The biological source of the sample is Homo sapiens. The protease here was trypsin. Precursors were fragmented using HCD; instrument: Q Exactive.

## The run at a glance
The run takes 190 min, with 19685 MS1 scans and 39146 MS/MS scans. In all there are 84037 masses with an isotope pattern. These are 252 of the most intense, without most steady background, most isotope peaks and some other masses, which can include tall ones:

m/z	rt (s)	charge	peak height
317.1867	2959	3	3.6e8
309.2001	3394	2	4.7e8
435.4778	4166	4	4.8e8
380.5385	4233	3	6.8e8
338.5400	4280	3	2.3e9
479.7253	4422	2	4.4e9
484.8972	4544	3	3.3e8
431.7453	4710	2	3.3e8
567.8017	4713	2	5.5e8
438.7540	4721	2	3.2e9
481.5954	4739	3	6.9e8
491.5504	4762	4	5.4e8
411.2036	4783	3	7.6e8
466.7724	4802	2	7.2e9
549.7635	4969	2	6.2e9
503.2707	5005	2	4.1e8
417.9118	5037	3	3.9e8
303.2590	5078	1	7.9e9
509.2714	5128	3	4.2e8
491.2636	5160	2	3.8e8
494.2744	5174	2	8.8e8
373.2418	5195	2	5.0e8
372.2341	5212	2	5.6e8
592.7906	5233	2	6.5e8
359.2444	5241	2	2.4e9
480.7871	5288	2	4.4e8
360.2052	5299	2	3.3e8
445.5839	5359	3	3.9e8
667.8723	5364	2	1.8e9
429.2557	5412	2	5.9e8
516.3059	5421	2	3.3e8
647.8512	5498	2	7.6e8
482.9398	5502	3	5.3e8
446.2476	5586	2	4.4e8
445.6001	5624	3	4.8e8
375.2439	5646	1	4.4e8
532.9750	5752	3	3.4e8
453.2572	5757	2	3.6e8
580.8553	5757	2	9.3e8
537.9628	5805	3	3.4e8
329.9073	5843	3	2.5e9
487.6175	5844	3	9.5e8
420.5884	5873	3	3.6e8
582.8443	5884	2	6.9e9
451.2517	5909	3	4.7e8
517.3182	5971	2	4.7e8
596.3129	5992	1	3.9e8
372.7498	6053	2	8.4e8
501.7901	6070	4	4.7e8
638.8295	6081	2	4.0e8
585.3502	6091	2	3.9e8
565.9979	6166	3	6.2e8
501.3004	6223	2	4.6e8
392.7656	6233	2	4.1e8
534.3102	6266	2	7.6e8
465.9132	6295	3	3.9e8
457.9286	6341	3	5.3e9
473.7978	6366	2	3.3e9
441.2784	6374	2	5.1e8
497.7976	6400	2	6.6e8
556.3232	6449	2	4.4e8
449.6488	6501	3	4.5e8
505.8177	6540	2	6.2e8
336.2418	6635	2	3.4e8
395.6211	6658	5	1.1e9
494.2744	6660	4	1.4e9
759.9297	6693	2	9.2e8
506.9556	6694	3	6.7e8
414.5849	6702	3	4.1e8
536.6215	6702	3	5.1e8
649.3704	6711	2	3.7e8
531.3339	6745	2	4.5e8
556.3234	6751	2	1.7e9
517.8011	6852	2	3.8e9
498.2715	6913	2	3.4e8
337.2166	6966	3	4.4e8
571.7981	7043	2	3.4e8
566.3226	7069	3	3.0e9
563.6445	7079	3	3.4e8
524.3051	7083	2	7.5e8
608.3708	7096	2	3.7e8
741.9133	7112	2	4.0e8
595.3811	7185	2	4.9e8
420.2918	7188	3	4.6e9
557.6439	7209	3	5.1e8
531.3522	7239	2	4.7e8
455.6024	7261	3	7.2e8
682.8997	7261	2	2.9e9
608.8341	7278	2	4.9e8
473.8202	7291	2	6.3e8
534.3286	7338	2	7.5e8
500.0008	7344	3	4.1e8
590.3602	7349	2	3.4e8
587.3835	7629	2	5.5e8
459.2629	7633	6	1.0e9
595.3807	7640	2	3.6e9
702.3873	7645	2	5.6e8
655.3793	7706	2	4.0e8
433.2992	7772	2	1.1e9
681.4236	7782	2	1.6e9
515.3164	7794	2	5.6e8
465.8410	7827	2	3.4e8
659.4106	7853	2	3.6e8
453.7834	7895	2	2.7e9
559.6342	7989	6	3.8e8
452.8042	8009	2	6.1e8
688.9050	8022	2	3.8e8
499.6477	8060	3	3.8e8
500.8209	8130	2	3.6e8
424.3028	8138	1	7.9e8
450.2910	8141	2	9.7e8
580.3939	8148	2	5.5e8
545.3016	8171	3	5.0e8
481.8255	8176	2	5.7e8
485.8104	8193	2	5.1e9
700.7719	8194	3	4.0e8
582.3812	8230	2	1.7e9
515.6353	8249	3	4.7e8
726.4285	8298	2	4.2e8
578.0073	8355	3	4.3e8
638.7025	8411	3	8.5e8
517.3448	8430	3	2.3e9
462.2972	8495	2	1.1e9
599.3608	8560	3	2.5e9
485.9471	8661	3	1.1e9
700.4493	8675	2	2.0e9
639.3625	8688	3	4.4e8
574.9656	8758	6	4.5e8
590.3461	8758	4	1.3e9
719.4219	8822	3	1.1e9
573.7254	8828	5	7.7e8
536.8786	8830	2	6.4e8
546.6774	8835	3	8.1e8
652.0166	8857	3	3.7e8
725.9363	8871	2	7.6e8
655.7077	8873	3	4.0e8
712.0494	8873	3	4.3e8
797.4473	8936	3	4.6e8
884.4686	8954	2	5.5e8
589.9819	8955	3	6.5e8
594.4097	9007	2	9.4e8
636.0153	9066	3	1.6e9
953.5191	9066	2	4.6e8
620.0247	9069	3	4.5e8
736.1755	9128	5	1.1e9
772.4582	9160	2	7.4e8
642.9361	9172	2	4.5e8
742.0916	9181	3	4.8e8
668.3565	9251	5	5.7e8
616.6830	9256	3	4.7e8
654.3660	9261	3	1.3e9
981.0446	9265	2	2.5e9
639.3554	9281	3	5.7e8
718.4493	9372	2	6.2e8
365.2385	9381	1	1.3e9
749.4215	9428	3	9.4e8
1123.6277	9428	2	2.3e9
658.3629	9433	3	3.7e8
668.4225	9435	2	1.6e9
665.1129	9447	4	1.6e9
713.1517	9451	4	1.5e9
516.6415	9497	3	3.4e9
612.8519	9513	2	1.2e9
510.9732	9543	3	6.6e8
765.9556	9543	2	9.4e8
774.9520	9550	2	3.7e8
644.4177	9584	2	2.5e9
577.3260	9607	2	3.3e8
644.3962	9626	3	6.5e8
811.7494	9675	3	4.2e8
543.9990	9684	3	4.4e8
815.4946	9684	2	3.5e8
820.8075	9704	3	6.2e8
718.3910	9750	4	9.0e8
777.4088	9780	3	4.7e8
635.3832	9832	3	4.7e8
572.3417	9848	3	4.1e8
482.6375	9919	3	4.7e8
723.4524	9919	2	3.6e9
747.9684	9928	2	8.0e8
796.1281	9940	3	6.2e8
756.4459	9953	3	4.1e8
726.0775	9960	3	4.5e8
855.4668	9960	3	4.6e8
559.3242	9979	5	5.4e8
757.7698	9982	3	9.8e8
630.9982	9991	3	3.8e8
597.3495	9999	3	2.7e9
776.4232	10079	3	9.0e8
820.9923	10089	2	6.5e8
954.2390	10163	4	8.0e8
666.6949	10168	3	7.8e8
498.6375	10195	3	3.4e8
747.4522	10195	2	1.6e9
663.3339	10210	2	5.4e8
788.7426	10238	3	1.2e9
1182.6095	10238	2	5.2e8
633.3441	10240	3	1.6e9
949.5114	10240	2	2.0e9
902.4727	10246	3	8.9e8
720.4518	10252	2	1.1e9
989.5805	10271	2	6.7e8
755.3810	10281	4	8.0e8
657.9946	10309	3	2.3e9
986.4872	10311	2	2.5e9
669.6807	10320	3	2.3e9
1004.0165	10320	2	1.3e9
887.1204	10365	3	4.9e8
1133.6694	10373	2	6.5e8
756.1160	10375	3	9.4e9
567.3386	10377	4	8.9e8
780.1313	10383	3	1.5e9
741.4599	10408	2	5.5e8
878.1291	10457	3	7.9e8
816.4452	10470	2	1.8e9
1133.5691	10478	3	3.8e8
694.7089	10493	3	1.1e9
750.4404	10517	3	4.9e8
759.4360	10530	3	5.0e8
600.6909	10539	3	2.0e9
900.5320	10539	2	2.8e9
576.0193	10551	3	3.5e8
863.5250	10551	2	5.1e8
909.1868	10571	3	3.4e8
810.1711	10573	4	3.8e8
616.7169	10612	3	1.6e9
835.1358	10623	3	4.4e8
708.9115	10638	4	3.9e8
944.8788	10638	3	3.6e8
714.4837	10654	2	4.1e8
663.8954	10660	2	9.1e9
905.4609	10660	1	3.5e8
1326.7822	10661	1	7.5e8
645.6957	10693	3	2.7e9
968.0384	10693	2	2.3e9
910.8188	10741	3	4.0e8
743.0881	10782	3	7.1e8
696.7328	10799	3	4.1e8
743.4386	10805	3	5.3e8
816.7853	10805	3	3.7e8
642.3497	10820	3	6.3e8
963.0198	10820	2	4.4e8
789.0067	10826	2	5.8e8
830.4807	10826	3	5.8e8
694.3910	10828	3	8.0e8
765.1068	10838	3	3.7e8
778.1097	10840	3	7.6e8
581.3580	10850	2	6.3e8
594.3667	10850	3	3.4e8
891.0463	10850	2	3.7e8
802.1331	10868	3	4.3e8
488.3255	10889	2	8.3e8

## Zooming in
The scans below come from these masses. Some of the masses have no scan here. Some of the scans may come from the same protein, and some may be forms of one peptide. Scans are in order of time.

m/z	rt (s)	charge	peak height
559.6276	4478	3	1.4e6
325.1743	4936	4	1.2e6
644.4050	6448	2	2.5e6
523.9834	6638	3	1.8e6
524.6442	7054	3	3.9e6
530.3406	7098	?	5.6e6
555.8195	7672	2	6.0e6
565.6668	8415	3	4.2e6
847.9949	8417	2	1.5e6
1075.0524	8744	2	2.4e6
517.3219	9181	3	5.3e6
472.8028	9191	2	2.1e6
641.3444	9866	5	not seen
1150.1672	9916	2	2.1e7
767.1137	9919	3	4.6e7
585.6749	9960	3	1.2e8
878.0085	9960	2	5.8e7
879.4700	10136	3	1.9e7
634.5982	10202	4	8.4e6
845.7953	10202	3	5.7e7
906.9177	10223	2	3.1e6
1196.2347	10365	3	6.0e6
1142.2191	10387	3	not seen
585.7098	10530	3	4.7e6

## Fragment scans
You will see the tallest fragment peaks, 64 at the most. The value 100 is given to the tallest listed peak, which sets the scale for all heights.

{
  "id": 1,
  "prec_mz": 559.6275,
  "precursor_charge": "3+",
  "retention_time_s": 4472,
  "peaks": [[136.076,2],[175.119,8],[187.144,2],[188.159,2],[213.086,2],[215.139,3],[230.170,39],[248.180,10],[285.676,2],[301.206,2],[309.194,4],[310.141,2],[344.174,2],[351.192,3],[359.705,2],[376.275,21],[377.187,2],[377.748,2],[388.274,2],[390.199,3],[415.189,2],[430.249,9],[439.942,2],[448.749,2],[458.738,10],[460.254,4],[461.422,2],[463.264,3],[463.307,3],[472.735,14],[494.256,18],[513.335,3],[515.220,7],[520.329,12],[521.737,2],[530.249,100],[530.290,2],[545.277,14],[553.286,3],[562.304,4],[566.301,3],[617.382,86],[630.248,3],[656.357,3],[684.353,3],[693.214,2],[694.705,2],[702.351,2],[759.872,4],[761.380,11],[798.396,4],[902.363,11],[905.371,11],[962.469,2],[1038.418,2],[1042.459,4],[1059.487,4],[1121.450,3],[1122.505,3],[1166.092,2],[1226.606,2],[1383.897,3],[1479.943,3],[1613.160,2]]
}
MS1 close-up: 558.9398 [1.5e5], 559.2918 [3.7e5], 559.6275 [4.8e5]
Peaks accounted for:
mz,ion
213.086,internal DP
230.170,cleaved tag
301.206,b1
309.194,y4++
351.192,b4++
376.275,y1
430.249,b2
463.307,y2
472.735,b6++
515.220,internal EDRN
520.329,y3
521.737,b7-NH3++
530.249,b7++
545.277,b3
553.286,p-H2O+++
566.301,y8++
617.382,y4
684.353,b4-NH3
798.396,b5-NH3
1042.459,b7-NH3
1059.487,b7
Assignment: (tmt)-AEDRNEDPGSK(tmt) selected as M+1 [near certain]
From: WD repeat- and FYVE domain-containing protein 4 (WDFY4, Q6ZS81)

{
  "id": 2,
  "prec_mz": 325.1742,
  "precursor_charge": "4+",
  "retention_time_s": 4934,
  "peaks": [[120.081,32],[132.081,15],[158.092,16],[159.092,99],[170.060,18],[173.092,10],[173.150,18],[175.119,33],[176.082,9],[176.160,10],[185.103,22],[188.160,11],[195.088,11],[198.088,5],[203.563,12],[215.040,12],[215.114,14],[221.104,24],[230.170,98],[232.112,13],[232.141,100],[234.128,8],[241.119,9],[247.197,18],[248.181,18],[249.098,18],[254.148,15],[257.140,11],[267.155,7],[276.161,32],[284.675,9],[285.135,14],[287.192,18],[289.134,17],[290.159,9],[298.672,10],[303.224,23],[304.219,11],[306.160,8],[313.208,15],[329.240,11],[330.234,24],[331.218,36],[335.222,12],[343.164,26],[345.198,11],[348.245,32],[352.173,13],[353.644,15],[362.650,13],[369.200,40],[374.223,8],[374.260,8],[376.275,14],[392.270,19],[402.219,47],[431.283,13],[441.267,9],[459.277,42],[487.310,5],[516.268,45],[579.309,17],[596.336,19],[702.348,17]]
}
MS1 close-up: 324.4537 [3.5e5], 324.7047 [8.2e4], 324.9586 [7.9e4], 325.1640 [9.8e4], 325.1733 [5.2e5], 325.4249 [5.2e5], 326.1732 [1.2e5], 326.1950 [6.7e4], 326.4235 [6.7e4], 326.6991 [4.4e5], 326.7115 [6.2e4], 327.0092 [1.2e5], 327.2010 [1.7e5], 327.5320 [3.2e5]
Peaks accounted for:
mz,ion
120.081,Imm-F
158.092,y1-NH3
159.092,Imm-W
175.119,y1
185.103,y3++
195.088,internal HG
215.114,y2-NH3
230.170,cleaved tag
232.141,y2
257.140,internal FH-CO
285.135,internal FH
290.159,b3-NH3++
298.672,b3++
303.224,a1
331.218,b1
343.164,y5-NH3++
352.173,y3-NH3
369.200,y3
431.283,a2
441.267,b2-H2O
459.277,b2
516.268,y4
579.309,b3-NH3
596.336,b3
702.348,y5
Assignment: (tmt)-TQHWFHGR [near certain]
From: Growth factor receptor-bound protein 10 (GRB10, Q13322)

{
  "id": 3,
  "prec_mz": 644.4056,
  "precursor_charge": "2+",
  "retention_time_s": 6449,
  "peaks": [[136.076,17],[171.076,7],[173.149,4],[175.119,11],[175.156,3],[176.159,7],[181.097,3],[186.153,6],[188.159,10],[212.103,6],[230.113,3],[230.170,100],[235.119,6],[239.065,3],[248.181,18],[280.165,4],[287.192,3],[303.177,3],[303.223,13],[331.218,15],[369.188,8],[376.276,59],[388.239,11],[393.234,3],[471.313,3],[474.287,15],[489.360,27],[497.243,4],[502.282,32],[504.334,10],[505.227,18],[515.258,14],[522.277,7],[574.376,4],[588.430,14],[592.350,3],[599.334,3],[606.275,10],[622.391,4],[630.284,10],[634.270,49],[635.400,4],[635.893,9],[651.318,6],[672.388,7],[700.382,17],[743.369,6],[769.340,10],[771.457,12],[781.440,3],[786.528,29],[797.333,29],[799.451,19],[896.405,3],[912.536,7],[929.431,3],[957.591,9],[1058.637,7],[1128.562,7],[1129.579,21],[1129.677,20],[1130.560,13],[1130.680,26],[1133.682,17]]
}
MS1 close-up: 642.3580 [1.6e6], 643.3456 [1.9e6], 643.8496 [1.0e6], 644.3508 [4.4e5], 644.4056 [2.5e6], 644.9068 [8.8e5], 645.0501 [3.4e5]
Peaks accounted for:
mz,ion
230.170,cleaved tag
303.223,a1
331.218,b1
376.276,y1
388.239,b2
474.287,a3
489.360,y2
502.282,b3
588.430,y3
599.334,b4
635.400,p-H2O++
635.893,p-NH3++
672.388,a5
700.382,b5
771.457,a6
781.440,b6-H2O
786.528,y5
799.451,b6
912.536,b7
957.591,y7
Assignment: (tmt)-TGNPTVIK(tmt) [near certain]
From: Ras GTPase-activating-like protein IQGAP1 (IQGAP1, P46940) (or a close relative)

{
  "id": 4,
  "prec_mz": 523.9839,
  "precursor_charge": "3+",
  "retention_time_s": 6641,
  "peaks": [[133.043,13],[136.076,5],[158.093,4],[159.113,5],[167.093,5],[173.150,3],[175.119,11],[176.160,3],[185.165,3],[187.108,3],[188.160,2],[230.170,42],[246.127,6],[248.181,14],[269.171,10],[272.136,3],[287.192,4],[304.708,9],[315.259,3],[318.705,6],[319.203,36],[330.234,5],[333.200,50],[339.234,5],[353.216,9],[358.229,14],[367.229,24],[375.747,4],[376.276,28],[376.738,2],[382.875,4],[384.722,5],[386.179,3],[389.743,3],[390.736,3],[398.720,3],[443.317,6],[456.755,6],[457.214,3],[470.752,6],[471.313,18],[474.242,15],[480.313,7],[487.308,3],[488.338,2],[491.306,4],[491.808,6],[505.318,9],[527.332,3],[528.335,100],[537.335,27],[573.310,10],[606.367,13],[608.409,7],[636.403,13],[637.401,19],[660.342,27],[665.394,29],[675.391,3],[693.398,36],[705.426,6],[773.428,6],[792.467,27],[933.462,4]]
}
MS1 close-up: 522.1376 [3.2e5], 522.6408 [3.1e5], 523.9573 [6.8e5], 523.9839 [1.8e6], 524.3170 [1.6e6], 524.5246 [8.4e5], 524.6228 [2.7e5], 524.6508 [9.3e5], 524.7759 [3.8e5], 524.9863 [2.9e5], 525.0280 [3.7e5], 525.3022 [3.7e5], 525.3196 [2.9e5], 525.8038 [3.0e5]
Peaks accounted for:
mz,ion
159.113,internal VS-CO
187.108,internal VS
230.170,cleaved tag
287.192,b1
330.234,a2
333.200,b5++
358.229,b2
376.276,y1
389.743,b6++
443.317,a3
471.313,b3
487.308,y2-H2O
505.318,y2
528.335,b4
606.367,y3
637.401,a5
665.394,b5
675.391,y4-H2O
693.398,y4
792.467,y5
Assignment: (tmt)-GAIGHIVSTEK(tmt) [near certain]
From: WD repeat- and FYVE domain-containing protein 4 (WDFY4, Q6ZS81)

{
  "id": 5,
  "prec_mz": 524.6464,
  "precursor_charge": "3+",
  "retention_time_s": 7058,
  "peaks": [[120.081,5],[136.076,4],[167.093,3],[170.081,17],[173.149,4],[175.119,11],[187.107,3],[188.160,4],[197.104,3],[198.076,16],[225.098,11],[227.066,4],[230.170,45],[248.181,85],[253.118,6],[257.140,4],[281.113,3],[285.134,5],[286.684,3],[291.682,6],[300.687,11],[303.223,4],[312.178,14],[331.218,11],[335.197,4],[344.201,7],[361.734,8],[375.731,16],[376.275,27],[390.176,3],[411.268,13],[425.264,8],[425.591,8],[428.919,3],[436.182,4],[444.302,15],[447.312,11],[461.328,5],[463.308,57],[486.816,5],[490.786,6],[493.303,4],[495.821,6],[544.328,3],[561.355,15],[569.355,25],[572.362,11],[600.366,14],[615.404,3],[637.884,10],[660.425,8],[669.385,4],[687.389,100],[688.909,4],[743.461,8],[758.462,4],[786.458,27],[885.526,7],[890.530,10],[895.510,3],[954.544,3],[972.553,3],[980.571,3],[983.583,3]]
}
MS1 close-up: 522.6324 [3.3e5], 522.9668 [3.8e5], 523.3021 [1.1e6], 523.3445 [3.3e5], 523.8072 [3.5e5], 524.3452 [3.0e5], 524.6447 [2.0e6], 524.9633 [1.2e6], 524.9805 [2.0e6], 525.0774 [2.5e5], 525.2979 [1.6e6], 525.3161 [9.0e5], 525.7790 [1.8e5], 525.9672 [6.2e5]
Peaks accounted for:
mz,ion
187.107,internal VS
197.104,internal SH-CO
225.098,internal SH
230.170,cleaved tag
291.682,y3-H2O++
300.687,y3++
303.223,a1
331.218,b1
335.197,y4-H2O++
344.201,y4++
376.275,y1
444.302,b2
463.308,y2
572.362,b3
600.366,y3
669.385,y4-H2O
687.389,b4
758.462,a5
786.458,b5
885.526,b6
954.544,b7-H2O
972.553,b7
Assignment: (tmt)-TLQDVVSHSK(tmt) [very likely]
From: Ras GTPase-activating-like protein IQGAP1 (IQGAP1, P46940)

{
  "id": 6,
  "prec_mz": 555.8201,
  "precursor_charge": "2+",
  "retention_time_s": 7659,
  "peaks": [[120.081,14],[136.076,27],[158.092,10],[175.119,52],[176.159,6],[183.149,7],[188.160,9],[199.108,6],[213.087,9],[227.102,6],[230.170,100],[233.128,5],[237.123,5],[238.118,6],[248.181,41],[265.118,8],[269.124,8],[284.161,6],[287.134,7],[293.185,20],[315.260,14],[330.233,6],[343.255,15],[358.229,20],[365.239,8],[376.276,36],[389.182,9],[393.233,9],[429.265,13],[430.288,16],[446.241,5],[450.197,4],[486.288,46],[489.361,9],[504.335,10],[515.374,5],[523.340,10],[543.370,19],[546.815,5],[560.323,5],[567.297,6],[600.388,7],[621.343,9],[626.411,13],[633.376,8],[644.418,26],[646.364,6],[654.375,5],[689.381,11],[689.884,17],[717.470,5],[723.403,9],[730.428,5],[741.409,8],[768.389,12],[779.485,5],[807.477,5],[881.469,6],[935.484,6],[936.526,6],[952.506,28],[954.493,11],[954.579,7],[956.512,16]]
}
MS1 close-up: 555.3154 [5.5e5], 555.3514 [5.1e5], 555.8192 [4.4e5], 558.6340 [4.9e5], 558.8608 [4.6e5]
Peaks accounted for:
mz,ion
136.076,Imm-Y
158.092,y1-NH3
175.119,y1
230.170,cleaved tag
287.134,y2-NH3
315.260,a1
343.255,b1
430.288,b2
450.197,y3-NH3
515.374,a3
543.370,b3
546.815,p-H2O++
626.411,b4-H2O
644.418,b4
768.389,y6
779.485,a5
807.477,b5
936.526,b6
Assignment: (tmt)-LSLTYER [near certain]
From: V-type proton ATPase subunit S1 (ATP6AP1, Q15904)

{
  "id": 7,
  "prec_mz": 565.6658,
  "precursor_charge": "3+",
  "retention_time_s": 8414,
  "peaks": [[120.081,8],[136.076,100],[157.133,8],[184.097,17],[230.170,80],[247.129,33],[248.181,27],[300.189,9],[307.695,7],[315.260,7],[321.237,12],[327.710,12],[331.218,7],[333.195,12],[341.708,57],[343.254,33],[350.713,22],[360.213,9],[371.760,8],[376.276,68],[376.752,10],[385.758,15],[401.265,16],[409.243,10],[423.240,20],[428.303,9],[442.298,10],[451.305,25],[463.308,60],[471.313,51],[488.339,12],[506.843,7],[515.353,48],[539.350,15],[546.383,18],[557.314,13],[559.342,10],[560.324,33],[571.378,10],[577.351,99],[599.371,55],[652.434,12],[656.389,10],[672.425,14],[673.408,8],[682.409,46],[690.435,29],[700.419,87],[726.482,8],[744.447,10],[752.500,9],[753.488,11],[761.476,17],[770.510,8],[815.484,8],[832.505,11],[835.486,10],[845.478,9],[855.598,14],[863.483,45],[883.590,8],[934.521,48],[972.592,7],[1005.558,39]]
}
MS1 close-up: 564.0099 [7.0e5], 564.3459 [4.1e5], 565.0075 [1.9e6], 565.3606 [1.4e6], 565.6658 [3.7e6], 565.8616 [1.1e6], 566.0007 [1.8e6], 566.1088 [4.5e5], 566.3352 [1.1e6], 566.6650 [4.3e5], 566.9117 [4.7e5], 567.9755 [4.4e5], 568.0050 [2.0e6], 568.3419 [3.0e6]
Peaks accounted for:
mz,ion
136.076,Imm-Y
230.170,cleaved tag
315.260,a1
343.254,b1
376.276,y1
463.308,y2
471.313,b2
559.342,y3-H2O
560.324,y3-NH3
571.378,a3
577.351,y3
599.371,b3
672.425,y4-H2O
673.408,y4-NH3
682.409,b4-H2O
690.435,y4
700.419,b4
744.447,y5-NH3
761.476,y5
815.484,y6-NH3
832.505,y6
835.486,a5
845.478,b5-H2O
863.483,b5
934.521,b6
1005.558,b7
Assignment: (tmt)-LQQTYAALNSK(tmt) [near certain]
From: Ras GTPase-activating-like protein IQGAP1 (IQGAP1, P46940)

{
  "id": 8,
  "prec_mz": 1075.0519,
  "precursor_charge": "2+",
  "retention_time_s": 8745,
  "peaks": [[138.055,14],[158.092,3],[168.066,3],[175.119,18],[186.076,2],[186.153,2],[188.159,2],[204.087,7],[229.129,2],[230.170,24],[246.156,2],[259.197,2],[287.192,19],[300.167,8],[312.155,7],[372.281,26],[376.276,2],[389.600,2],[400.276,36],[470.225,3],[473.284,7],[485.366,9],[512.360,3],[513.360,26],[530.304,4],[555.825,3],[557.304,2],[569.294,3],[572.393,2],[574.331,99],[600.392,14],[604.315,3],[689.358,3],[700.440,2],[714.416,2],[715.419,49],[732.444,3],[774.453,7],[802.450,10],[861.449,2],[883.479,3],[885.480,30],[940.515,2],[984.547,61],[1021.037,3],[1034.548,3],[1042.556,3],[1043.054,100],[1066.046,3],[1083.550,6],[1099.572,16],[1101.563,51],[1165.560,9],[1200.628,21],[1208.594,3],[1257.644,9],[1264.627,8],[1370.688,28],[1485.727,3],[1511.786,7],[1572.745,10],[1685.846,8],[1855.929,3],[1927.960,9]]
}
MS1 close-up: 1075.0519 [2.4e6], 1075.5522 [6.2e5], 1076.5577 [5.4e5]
Peaks accounted for:
mz,ion
158.092,y1-NH3
175.119,y1
229.129,y2-NH3
230.170,cleaved tag
246.156,y2
259.197,a1
287.192,b1
300.167,y3-NH3
312.155,internal DVP
372.281,a2
400.276,b2
470.225,internal PVDTG
473.284,y5
485.366,a3
513.360,b3
557.304,y6-NH3
569.294,internal PVDTGV
572.393,a4
574.331,y6
600.392,b4
689.358,y7
715.419,b5
774.453,a6
802.450,b6
885.480,y9
984.547,y10
1043.054,p-CH4SO++
1066.046,p-H2O++
1099.572,y11
1101.563,b9-CH4SO
1165.560,b9
1200.628,y12
1264.627,b10
1370.688,y14-CH4SO
1485.727,y15-CH4SO
1511.786,b13-CH4SO
1572.745,y16-CH4SO
Assignment: (tmt)-GLLSDSM(ox)TDVPVDTGVAAR [near certain]
From: Tumor protein D54 (TPD52L2, O43399)

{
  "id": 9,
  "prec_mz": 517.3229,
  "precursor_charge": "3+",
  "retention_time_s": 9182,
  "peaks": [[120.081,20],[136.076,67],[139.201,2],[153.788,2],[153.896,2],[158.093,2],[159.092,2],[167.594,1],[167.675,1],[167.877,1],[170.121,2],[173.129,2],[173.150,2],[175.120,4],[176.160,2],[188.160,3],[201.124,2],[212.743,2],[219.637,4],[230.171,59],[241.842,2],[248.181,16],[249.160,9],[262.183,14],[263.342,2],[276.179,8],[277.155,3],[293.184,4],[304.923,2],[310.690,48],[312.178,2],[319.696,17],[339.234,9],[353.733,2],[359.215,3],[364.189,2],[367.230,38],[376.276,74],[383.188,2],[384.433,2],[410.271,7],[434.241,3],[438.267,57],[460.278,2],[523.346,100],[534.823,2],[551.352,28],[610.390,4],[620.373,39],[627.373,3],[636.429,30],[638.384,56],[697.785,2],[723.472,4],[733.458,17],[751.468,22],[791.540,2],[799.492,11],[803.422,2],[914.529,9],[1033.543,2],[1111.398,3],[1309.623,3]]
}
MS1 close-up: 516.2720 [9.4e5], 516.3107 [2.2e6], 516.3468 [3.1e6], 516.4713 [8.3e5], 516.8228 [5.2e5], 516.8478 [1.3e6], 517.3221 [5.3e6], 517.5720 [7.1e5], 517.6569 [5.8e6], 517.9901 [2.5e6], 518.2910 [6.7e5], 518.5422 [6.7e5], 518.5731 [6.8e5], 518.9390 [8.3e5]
Peaks accounted for:
mz,ion
120.081,Imm-F
136.076,Imm-Y
173.129,internal LS-CO
201.124,internal LS
219.637,b2++
230.171,cleaved tag
249.160,internal LY-CO
276.179,b3++
277.155,internal LY
310.690,b4-H2O++
319.696,b4++
339.234,a1
364.189,internal SLY
367.230,b1
376.276,y1
410.271,a2
438.267,b2
523.346,y2
551.352,b3
610.390,a4
620.373,b4-H2O
636.429,y3
638.384,b4
723.472,a5
733.458,b5-H2O
751.468,b5
799.492,y4
914.529,b6
Assignment: (tmt)-HALSLYLFK(tmt) [near certain]
From: Ras GTPase-activating-like protein IQGAP1 (IQGAP1, P46940) (or a close relative)

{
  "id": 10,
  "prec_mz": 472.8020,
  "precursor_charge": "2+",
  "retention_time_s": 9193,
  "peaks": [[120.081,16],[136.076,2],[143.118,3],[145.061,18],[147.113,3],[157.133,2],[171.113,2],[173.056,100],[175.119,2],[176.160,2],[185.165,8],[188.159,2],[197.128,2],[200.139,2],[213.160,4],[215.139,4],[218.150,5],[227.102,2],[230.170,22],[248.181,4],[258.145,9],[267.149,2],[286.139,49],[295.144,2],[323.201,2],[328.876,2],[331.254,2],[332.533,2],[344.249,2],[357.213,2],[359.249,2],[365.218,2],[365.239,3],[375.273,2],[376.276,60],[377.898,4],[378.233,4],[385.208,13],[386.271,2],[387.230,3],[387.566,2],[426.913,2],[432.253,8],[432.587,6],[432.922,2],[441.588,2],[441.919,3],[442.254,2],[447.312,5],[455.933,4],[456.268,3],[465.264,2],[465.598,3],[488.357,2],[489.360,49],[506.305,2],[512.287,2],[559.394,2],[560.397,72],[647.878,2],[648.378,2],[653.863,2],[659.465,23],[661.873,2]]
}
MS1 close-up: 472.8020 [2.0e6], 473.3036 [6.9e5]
Peaks accounted for:
mz,ion
145.061,a2
173.056,b2
185.165,internal IV-CO
213.160,internal IV
230.170,cleaved tag
258.145,a3
286.139,b3
357.213,a4
359.249,y1-NH3
376.276,y1
385.208,b4
447.312,y2
560.397,y3
659.465,y4
Assignment: GDIVIAK(tmt) [toss-up] or GDIVLAK(tmt) [toss-up]
From: Mitochondrial inner membrane protease subunit 1 (IMMP1L, Q96LU5) (or a close relative)

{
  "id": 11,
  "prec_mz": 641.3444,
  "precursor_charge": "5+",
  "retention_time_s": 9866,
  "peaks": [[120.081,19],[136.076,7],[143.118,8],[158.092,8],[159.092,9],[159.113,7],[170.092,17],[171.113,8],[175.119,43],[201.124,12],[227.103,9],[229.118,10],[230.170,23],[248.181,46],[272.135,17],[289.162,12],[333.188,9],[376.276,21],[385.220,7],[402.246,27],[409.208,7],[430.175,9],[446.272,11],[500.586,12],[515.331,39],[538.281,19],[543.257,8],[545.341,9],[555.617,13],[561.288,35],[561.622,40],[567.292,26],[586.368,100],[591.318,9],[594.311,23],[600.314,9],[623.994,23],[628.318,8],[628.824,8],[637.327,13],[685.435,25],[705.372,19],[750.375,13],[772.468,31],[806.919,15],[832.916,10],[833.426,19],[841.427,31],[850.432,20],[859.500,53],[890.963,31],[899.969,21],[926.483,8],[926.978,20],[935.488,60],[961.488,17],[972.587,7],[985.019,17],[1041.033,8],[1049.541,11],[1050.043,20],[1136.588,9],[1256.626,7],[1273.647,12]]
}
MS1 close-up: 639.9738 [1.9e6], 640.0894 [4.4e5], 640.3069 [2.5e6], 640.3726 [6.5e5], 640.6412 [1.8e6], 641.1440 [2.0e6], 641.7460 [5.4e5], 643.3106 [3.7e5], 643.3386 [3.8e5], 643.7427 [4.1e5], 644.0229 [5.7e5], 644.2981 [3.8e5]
Peaks accounted for:
mz,ion
143.118,internal VA-CO
158.092,y1-NH3
171.113,internal VA
175.119,y1
201.124,internal LS
227.103,internal PE
229.118,internal VE
230.170,cleaved tag
272.135,y2-NH3
289.162,y2
385.220,y3-NH3
402.246,y3
500.586,b11+++
515.331,y4
538.281,b12+++
567.292,b13+++
586.368,y5
600.314,b14+++
623.994,b15+++
628.318,b9-H2O++
628.824,b9-H2O++ M+1
637.327,b9++
685.435,y6
750.375,b11++
772.468,y7
806.919,b12++
841.427,b13-H2O++
850.432,b13++
859.500,y8
890.963,b14-H2O++
899.969,b14++
926.483,b15-H2O++
926.978,b15-NH3++
935.488,b15++
972.587,y9
985.019,b16++
1041.033,b17-NH3++
1049.541,b17++
1050.043,b17++ M+1
1136.588,b8
1256.626,b9-NH3
1273.647,b9
Assignment: (tmt)-QSPEHNLTHPELSVAVEMLSSVALINR selected as M+2 [near certain]
From: Ras GTPase-activating-like protein IQGAP1 (IQGAP1, P46940)

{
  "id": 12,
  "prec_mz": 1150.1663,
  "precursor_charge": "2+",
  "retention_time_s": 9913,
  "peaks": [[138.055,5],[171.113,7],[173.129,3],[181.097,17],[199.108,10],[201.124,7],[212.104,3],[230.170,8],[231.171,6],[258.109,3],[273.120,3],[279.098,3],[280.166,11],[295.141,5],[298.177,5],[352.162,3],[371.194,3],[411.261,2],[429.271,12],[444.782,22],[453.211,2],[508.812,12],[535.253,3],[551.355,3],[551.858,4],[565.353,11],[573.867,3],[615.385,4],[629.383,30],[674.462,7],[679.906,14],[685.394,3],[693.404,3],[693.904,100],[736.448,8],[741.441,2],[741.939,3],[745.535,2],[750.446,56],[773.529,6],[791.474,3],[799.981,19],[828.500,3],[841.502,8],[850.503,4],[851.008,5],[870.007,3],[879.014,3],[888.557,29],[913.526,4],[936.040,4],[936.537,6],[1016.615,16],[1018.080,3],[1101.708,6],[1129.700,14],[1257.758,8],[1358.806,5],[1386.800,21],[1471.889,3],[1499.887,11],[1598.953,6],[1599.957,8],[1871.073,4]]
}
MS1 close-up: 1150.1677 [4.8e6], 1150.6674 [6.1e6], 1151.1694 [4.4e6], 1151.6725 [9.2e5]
Peaks accounted for:
mz,ion
171.113,internal PT-CO
173.129,internal VT-CO
181.097,internal PT-H2O
199.108,internal PT
201.124,internal VT
212.104,internal NP
230.170,cleaved tag
231.171,y2
258.109,internal QE
273.120,internal TGN
280.166,internal PTV-H2O
298.177,internal PTV
371.194,internal IQE
411.261,y4-H2O
429.271,y4
674.462,b2
685.394,b8-NH3++
693.904,b8++
741.441,b9-H2O++
741.939,b9-NH3++
745.535,a3
750.446,b9++
773.529,b3
791.474,b10-NH3++
799.981,b10++
841.502,b11-H2O++
850.503,b11++
851.008,b11++ M+1
870.007,b12-H2O++
879.014,b12++
888.557,b4
936.040,b13++
936.537,b13++ M+1
1016.615,b5
1101.708,a6
1129.700,b6
1257.758,b7
1358.806,a8
1386.800,b8
1471.889,a9
1499.887,b9
1598.953,b10
1599.957,b10 M+1
1871.073,b13
Assignment: (tmt)-SK(tmt)VDQIQEIVTGNPTVI [near certain]
From: Ras GTPase-activating-like protein IQGAP1 (IQGAP1, P46940)

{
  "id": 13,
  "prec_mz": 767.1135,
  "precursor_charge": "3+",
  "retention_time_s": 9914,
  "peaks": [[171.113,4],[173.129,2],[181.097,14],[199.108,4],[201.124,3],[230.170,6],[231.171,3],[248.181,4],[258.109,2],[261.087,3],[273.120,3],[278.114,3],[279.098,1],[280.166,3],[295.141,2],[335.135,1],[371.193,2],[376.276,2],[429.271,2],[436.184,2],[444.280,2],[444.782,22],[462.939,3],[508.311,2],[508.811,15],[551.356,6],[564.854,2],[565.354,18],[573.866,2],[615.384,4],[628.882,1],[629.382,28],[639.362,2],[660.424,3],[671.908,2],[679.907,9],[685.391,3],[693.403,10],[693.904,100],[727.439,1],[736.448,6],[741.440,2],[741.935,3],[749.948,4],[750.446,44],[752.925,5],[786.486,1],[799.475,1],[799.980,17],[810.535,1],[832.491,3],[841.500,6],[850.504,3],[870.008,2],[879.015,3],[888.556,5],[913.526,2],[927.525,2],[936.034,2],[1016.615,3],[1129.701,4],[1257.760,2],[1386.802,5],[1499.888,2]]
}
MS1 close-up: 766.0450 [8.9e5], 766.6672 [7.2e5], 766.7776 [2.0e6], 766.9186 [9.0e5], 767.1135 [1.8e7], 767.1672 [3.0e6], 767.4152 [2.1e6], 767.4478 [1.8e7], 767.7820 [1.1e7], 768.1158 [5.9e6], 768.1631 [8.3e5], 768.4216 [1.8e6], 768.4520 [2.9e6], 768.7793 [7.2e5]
The same neutral mass as scan 12, in a different charge state and at about the same time. Shared peaks include scan 12's b9, b9++, b10++, b11++, b12++, b13++, y2 and y4.
Peaks accounted for:
mz,ion
171.113,internal PT-CO
173.129,internal VT-CO
181.097,internal PT-H2O
199.108,internal PT
201.124,internal VT
230.170,cleaved tag
231.171,y2
258.109,internal QE
273.120,internal TGN
371.193,internal IQE
429.271,y4
444.782,b4++
508.811,b5++
565.354,b6++
629.382,b7++
685.391,b8-NH3++
693.904,b8++
741.440,b9-H2O++
741.935,b9-NH3++
750.446,b9++
799.980,b10++
841.500,b11-H2O++
850.504,b11++
870.008,b12-H2O++
879.015,b12++
888.556,b4
927.525,b13-NH3++
936.034,b13++
1016.615,b5
1129.701,b6
1257.760,b7
1386.802,b8
1499.888,b9
Assignment: (tmt)-SK(tmt)VDQIQEIVTGNPTVI [near certain]
From: Ras GTPase-activating-like protein IQGAP1 (IQGAP1, P46940)

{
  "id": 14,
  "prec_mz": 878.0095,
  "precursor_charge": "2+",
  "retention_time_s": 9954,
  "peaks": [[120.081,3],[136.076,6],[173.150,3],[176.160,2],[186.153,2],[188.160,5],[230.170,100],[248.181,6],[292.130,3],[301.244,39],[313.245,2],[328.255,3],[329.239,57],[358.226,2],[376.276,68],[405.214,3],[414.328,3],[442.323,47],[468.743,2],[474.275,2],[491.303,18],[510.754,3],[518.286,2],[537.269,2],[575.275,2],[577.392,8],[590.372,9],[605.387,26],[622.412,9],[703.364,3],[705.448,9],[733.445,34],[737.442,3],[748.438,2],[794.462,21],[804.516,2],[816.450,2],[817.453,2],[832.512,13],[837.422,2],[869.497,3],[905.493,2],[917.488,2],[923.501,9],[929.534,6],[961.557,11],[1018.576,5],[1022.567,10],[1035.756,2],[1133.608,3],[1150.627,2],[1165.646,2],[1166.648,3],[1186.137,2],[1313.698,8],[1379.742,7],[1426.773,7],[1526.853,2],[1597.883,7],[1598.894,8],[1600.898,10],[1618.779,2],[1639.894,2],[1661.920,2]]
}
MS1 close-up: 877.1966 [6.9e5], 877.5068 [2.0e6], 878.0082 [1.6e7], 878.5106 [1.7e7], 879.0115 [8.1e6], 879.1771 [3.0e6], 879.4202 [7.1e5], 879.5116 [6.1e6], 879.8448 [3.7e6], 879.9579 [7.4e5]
Peaks accounted for:
mz,ion
120.081,Imm-F
136.076,Imm-Y
230.170,cleaved tag
292.130,internal YQ
301.244,a1
329.239,b1
376.276,y1
405.214,internal LYQ
414.328,a2
442.323,b2
474.275,y2-NH3
491.303,y2
577.392,a3
590.372,y3
605.387,b3
705.448,a4
733.445,b4
737.442,y4
794.462,y5
804.516,a5
832.512,b5
869.497,p-NH3++
905.493,y6-H2O
923.501,y6
961.557,b6
1018.576,b7
1022.567,y7
1133.608,y8-NH3
1150.627,y8
1165.646,b8
1166.648,b8 M+1
1313.698,y9
1379.742,b10
1426.773,y10
Assignment: (tmt)-VLYQVEGFVDK(tmt) [near certain]
From: Unconventional myosin-Ib (MYO1B, O43795)

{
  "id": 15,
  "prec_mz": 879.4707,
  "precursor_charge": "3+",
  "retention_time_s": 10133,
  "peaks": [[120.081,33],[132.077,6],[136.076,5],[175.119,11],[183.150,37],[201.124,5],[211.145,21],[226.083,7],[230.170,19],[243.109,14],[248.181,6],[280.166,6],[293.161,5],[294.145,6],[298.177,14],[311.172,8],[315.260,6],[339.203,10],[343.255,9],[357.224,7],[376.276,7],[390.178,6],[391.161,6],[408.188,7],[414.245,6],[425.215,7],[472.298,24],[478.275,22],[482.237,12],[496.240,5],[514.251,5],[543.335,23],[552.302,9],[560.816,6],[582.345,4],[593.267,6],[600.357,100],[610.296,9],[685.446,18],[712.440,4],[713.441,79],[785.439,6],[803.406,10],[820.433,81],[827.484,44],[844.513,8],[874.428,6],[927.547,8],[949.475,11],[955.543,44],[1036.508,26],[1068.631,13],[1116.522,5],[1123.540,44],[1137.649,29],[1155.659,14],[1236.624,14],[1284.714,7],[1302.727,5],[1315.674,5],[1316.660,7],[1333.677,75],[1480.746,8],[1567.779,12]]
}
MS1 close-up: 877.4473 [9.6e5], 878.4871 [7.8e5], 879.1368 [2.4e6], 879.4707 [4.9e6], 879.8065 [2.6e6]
Peaks accounted for:
mz,ion
120.081,Imm-F
136.076,Imm-Y
175.119,y1
183.150,internal PL-CO
201.124,internal LS
211.145,internal PL
230.170,cleaved tag
243.109,internal NQ
280.166,internal PLS-H2O
298.177,internal PLS
315.260,a1
339.203,internal PIQ
343.255,b1
408.188,y3-NH3
425.215,y3
472.298,b2
482.237,y4
514.251,internal PLSSE
543.335,b3
582.345,b4-H2O
593.267,y5-NH3
600.357,b4
610.296,y5
685.446,a5
713.441,b5
803.406,y7-NH3
820.433,y7
827.484,b6
927.547,a7
949.475,y8
955.543,b7
1036.508,y9
1068.631,b8
1123.540,y10
1137.649,b9-H2O
1155.659,b9
1236.624,y11
1284.714,b10-H2O
1302.727,b10
1315.674,y12-H2O
1316.660,y12-NH3
1333.677,y12
1480.746,y13
1567.779,y14
Assignment: (tmt)-LEAGINQLSFPLSSEPIQGSYR selected as M+1 [near certain]
From: Pregnancy zone protein (PZP, P20742)

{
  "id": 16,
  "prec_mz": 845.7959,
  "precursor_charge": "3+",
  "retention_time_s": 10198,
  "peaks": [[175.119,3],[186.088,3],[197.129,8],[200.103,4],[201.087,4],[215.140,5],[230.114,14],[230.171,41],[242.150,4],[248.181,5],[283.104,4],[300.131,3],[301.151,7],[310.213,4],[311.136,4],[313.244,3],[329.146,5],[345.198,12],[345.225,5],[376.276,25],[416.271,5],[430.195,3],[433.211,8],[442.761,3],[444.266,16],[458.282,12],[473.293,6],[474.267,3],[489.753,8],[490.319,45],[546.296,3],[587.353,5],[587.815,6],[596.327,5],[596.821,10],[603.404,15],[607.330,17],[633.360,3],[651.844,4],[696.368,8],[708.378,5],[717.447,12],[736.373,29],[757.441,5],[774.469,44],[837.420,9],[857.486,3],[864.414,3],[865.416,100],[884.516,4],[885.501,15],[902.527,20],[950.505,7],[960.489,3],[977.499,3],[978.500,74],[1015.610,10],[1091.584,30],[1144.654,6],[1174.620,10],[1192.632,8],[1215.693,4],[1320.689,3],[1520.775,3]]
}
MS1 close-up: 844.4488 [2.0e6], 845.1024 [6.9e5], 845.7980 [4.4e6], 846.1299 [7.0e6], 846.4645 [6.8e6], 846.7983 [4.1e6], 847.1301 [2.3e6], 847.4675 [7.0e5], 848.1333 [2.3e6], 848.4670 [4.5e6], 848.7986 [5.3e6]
Peaks accounted for:
mz,ion
186.088,internal QG
197.129,internal LT-H2O
200.103,internal QA
201.087,internal AE
215.140,internal LT
230.114,internal TQ
230.171,cleaved tag
242.150,internal IQ
300.131,internal QGN
301.151,internal TQA
311.136,internal QAE-H2O
329.146,internal QAE
345.198,b1
376.276,y1
416.271,a2
430.195,internal TQAE
444.266,b2
473.293,y2-NH3
490.319,y2
603.404,y3
607.330,b3
708.378,a4
717.447,y4
736.373,b4
757.441,y5-NH3
774.469,y5
837.420,a5
865.416,b5
885.501,y6-NH3
902.527,y6
950.505,a6
960.489,b6-H2O
978.500,b6
1015.610,y7
1091.584,b7
1144.654,y8
1174.620,b8-H2O
1192.632,b8
1215.693,y9
1320.689,b9
1520.775,b11
Assignment: (tmt)-DVYEELLTQAEIQGNINK(tmt) [near certain]
From: Ras GTPase-activating-like protein IQGAP1 (IQGAP1, P46940)

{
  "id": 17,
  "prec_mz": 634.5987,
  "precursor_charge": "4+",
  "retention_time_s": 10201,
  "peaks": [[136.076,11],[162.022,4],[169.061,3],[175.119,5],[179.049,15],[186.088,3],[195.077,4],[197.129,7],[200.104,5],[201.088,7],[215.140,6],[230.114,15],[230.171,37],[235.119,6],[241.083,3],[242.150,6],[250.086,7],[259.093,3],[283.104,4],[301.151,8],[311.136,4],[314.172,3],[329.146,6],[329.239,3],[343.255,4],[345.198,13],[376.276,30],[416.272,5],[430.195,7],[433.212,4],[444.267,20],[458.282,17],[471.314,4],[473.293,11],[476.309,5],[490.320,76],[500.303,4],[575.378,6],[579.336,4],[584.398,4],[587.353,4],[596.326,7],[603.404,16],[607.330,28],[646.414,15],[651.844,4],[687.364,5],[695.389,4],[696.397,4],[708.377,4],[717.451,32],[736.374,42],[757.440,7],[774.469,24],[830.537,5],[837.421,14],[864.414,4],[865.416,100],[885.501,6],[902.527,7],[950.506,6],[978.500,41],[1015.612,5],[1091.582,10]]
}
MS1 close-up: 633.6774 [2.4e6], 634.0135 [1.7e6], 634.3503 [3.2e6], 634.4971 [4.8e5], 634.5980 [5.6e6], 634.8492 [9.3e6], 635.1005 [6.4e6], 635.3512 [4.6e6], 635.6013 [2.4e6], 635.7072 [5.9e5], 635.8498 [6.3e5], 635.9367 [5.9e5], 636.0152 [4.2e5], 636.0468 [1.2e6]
Same neutral mass as scan 16, at another charge and at about the same time. Shared peaks include that scan's b7, y1, y2, y3, y4, y5, y6 and y7.
Peaks accounted for:
mz,ion
136.076,Imm-Y
186.088,internal QG
197.129,internal LT-H2O
200.104,internal QA
201.088,internal AE
215.140,internal LT
230.114,internal TQ
230.171,cleaved tag
241.083,internal EE-H2O
242.150,internal IQ
259.093,internal EE
301.151,internal TQA
311.136,internal QAE-H2O
314.172,internal AEI
329.146,internal QAE
345.198,b1
376.276,y1
416.272,a2
430.195,internal TQAE
444.267,b2
473.293,y2-NH3
490.320,y2
579.336,a3
603.404,y3
607.330,b3
708.377,a4
717.451,y4
736.374,b4
757.440,y5-NH3
774.469,y5
837.421,a5
865.416,b5
885.501,y6-NH3
902.527,y6
950.506,a6
978.500,b6
1015.612,y7
1091.582,b7
Assignment: (tmt)-DVYEELLTQAEIQGNINK(tmt) [near certain]
From: Ras GTPase-activating-like protein IQGAP1 (IQGAP1, P46940)

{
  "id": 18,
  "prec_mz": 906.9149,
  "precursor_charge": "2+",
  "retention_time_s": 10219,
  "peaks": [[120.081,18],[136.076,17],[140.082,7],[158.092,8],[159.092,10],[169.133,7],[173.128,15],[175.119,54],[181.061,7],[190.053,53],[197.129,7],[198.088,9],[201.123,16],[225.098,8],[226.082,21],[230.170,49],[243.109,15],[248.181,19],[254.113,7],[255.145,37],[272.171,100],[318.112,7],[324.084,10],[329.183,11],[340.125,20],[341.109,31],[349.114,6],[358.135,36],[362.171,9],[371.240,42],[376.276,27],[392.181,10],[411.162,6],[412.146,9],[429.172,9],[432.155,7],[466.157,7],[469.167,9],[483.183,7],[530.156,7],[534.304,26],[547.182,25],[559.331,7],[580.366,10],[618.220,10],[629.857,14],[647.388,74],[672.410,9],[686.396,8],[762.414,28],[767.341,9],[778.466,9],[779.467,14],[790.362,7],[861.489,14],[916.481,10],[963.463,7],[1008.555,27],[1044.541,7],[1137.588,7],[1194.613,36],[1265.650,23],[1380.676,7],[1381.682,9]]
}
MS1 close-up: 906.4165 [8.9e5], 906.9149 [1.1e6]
Peaks accounted for: no ion series assigned
Assignment: unassigned

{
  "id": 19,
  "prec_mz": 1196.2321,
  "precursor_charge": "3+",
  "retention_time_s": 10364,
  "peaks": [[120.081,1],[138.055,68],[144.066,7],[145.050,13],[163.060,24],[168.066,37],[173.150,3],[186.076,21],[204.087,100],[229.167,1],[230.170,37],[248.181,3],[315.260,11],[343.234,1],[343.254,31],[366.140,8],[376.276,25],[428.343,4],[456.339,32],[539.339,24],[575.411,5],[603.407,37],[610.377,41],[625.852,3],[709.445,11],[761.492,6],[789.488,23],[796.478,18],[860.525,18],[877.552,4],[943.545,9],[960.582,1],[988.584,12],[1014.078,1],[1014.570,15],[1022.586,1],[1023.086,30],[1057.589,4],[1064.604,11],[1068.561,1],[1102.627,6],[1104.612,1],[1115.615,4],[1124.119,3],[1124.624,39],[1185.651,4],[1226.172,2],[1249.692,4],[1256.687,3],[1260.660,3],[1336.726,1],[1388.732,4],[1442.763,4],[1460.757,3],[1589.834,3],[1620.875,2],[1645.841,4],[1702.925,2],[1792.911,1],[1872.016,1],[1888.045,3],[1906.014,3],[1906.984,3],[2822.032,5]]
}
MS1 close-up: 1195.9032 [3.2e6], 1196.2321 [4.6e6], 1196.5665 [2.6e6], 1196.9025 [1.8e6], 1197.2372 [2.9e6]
Peaks accounted for:
mz,ion
120.081,Imm-F
138.055,oxonium HexNAc fragment
144.066,oxonium HexNAc fragment
168.066,oxonium HexNAc-2H2O
186.076,oxonium HexNAc-H2O
204.087,oxonium HexNAc
230.170,cleaved tag
315.260,a1
343.254,b1
366.140,oxonium HexHexNAc
376.276,y1
428.343,a2
456.339,b2
539.339,y2
575.411,a3
603.407,b3
610.377,y3
709.445,y4
761.492,a4
789.488,b4
796.478,y5
860.525,b5
943.545,y6
960.582,a6
988.584,b6
1023.086,Y0++
1057.589,y7
1102.627,b7
1124.624,Y1++
1185.651,y8
1226.172,Y2++
1249.692,b8
1256.687,y9
1336.726,b9
1442.763,y10
1589.834,y11
1702.925,y12
Assignment: (tmt)-ILFWAQN(HexNAc2Hex7)FSVAYK(tmt) selected as M+1 [very likely]
From: V-type proton ATPase subunit S1 (ATP6AP1, Q15904)

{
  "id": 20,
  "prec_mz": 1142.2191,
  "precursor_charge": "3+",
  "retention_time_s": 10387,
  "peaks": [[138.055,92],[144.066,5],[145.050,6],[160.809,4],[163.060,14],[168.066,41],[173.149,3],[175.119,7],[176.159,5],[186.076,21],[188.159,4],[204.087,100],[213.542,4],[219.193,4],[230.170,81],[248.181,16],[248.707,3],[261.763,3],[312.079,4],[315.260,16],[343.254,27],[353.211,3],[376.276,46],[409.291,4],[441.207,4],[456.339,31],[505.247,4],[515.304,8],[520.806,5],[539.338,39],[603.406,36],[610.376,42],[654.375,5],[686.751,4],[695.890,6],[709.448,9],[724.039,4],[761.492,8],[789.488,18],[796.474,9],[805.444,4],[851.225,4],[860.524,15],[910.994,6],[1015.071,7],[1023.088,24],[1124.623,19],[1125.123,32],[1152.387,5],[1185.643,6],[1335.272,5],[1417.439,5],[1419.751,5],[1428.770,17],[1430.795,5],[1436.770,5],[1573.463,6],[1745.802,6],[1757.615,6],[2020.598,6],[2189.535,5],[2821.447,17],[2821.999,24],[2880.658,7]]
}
Peaks accounted for:
mz,ion
138.055,oxonium HexNAc fragment
144.066,oxonium HexNAc fragment
168.066,oxonium HexNAc-2H2O
186.076,oxonium HexNAc-H2O
204.087,oxonium HexNAc
230.170,cleaved tag
315.260,a1
343.254,b1
376.276,y1
456.339,b2
539.338,y2
603.406,b3
610.376,y3
709.448,y4
761.492,a4
789.488,b4
796.474,y5
860.524,b5
1023.088,Y0++
1124.623,Y1++
1125.123,Y1++ M+1
1185.643,y8
Assignment: (tmt)-ILFWAQN(HexNAc2Hex6)FSVAYK(tmt) selected as M+1 [very likely]
From: V-type proton ATPase subunit S1 (ATP6AP1, Q15904)

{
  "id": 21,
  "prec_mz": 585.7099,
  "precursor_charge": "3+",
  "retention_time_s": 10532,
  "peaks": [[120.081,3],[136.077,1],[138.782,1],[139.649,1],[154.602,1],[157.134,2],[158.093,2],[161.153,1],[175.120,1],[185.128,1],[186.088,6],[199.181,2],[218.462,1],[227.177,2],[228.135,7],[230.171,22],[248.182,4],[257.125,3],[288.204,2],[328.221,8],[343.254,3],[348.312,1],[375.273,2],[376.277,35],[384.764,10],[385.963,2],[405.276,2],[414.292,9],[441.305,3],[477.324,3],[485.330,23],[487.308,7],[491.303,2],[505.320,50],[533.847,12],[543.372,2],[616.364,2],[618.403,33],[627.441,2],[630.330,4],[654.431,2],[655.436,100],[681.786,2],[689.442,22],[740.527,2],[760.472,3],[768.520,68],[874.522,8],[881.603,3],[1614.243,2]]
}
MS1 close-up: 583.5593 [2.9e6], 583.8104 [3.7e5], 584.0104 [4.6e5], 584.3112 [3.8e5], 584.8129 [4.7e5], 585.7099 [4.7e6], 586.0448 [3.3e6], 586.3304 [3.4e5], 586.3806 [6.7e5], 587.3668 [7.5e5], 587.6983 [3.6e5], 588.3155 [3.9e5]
Peaks accounted for:
mz,ion
157.134,internal AL-CO
158.093,internal NA-CO
185.128,internal AL
186.088,internal NA
199.181,internal LI-CO
227.177,internal LI
228.135,internal IN
230.171,cleaved tag
257.125,internal NAA
343.254,b1
376.277,y1
414.292,b2
485.330,b3
487.308,y2-H2O
505.320,y2
618.403,y3
627.441,a5
655.436,b5
689.442,y4
740.527,a6
760.472,y5
768.520,b6
874.522,y6
881.603,b7
Assignment: (tmt)-LAAVALINAAIQ(deam)K(tmt) [near certain]
From: Ras GTPase-activating-like protein IQGAP1 (IQGAP1, P46940)

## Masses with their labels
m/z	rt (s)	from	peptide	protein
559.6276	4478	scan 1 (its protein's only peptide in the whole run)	(tmt)-AEDRNEDPGSK(tmt) selected as M+1	WDFY4 (rests on one peptide)
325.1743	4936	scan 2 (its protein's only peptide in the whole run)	(tmt)-TQHWFHGR	GRB10 (rests on one peptide)
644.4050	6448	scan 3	(tmt)-TGNPTVIK(tmt)	IQGAP1 (or a close relative)
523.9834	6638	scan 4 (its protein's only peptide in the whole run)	(tmt)-GAIGHIVSTEK(tmt)	WDFY4 (rests on one peptide)
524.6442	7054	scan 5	(tmt)-TLQDVVSHSK(tmt)	IQGAP1
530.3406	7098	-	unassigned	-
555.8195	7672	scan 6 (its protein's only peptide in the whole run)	(tmt)-LSLTYER	ATP6AP1 (rests on one peptide)
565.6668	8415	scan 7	(tmt)-LQQTYAALNSK(tmt)	IQGAP1
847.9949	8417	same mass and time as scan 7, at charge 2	(tmt)-LQQTYAALNSK(tmt)	IQGAP1
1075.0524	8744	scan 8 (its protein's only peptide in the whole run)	(tmt)-GLLSDSM(ox)TDVPVDTGVAAR	TPD52L2 (rests on one peptide)
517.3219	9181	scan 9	(tmt)-HALSLYLFK(tmt)	IQGAP1 (or a close relative)
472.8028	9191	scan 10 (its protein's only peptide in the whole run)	GDIVIAK(tmt) (I or L uncertain)	IMMP1L (or a close relative) (rests on one peptide)
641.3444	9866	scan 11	(tmt)-QSPEHNLTHPELSVAVEMLSSVALINR selected as M+2	IQGAP1
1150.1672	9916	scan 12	(tmt)-SK(tmt)VDQIQEIVTGNPTVI	IQGAP1
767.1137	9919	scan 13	(tmt)-SK(tmt)VDQIQEIVTGNPTVI	IQGAP1
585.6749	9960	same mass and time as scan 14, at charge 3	(tmt)-VLYQVEGFVDK(tmt)	MYO1B
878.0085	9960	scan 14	(tmt)-VLYQVEGFVDK(tmt)	MYO1B
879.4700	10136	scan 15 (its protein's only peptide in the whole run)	(tmt)-LEAGINQLSFPLSSEPIQGSYR selected as M+1	PZP (rests on one peptide)
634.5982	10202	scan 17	(tmt)-DVYEELLTQAEIQGNINK(tmt)	IQGAP1
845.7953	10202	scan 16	(tmt)-DVYEELLTQAEIQGNINK(tmt)	IQGAP1
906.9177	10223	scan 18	unassigned	-
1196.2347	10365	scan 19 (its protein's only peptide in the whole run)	(tmt)-ILFWAQN(HexNAc2Hex7)FSVAYK(tmt) selected as M+1	ATP6AP1 (rests on one peptide)
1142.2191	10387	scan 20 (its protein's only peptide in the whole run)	(tmt)-ILFWAQN(HexNAc2Hex6)FSVAYK(tmt) selected as M+1	ATP6AP1 (rests on one peptide)
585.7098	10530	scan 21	(tmt)-LAAVALINAAIQ(deam)K(tmt)	IQGAP1

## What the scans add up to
- Scans 1 and 4: 2 peptides of WD repeat- and FYVE domain-containing protein 4 (WDFY4, Q6ZS81). These scans cover residues 9-19 and 2875-2885 of its 3184 residues.
- Scans 3, 5, 7, 9, 11, 12, 13, 16, 17 and 21: 8 peptides of Ras GTPase-activating-like protein IQGAP1 (IQGAP1, P46940). These scans cover residues 153-161, 285-302, 389-401, 439-465, 926-935, 1036-1053 and 1506-1516 of its 1657 residues. 2 of the peptides could also come from a close relative.
- Scans 6, 19 and 20: 2 peptides of V-type proton ATPase subunit S1 (ATP6AP1, Q15904). These scans cover residues 267-279 and 309-315 of its 470 residues.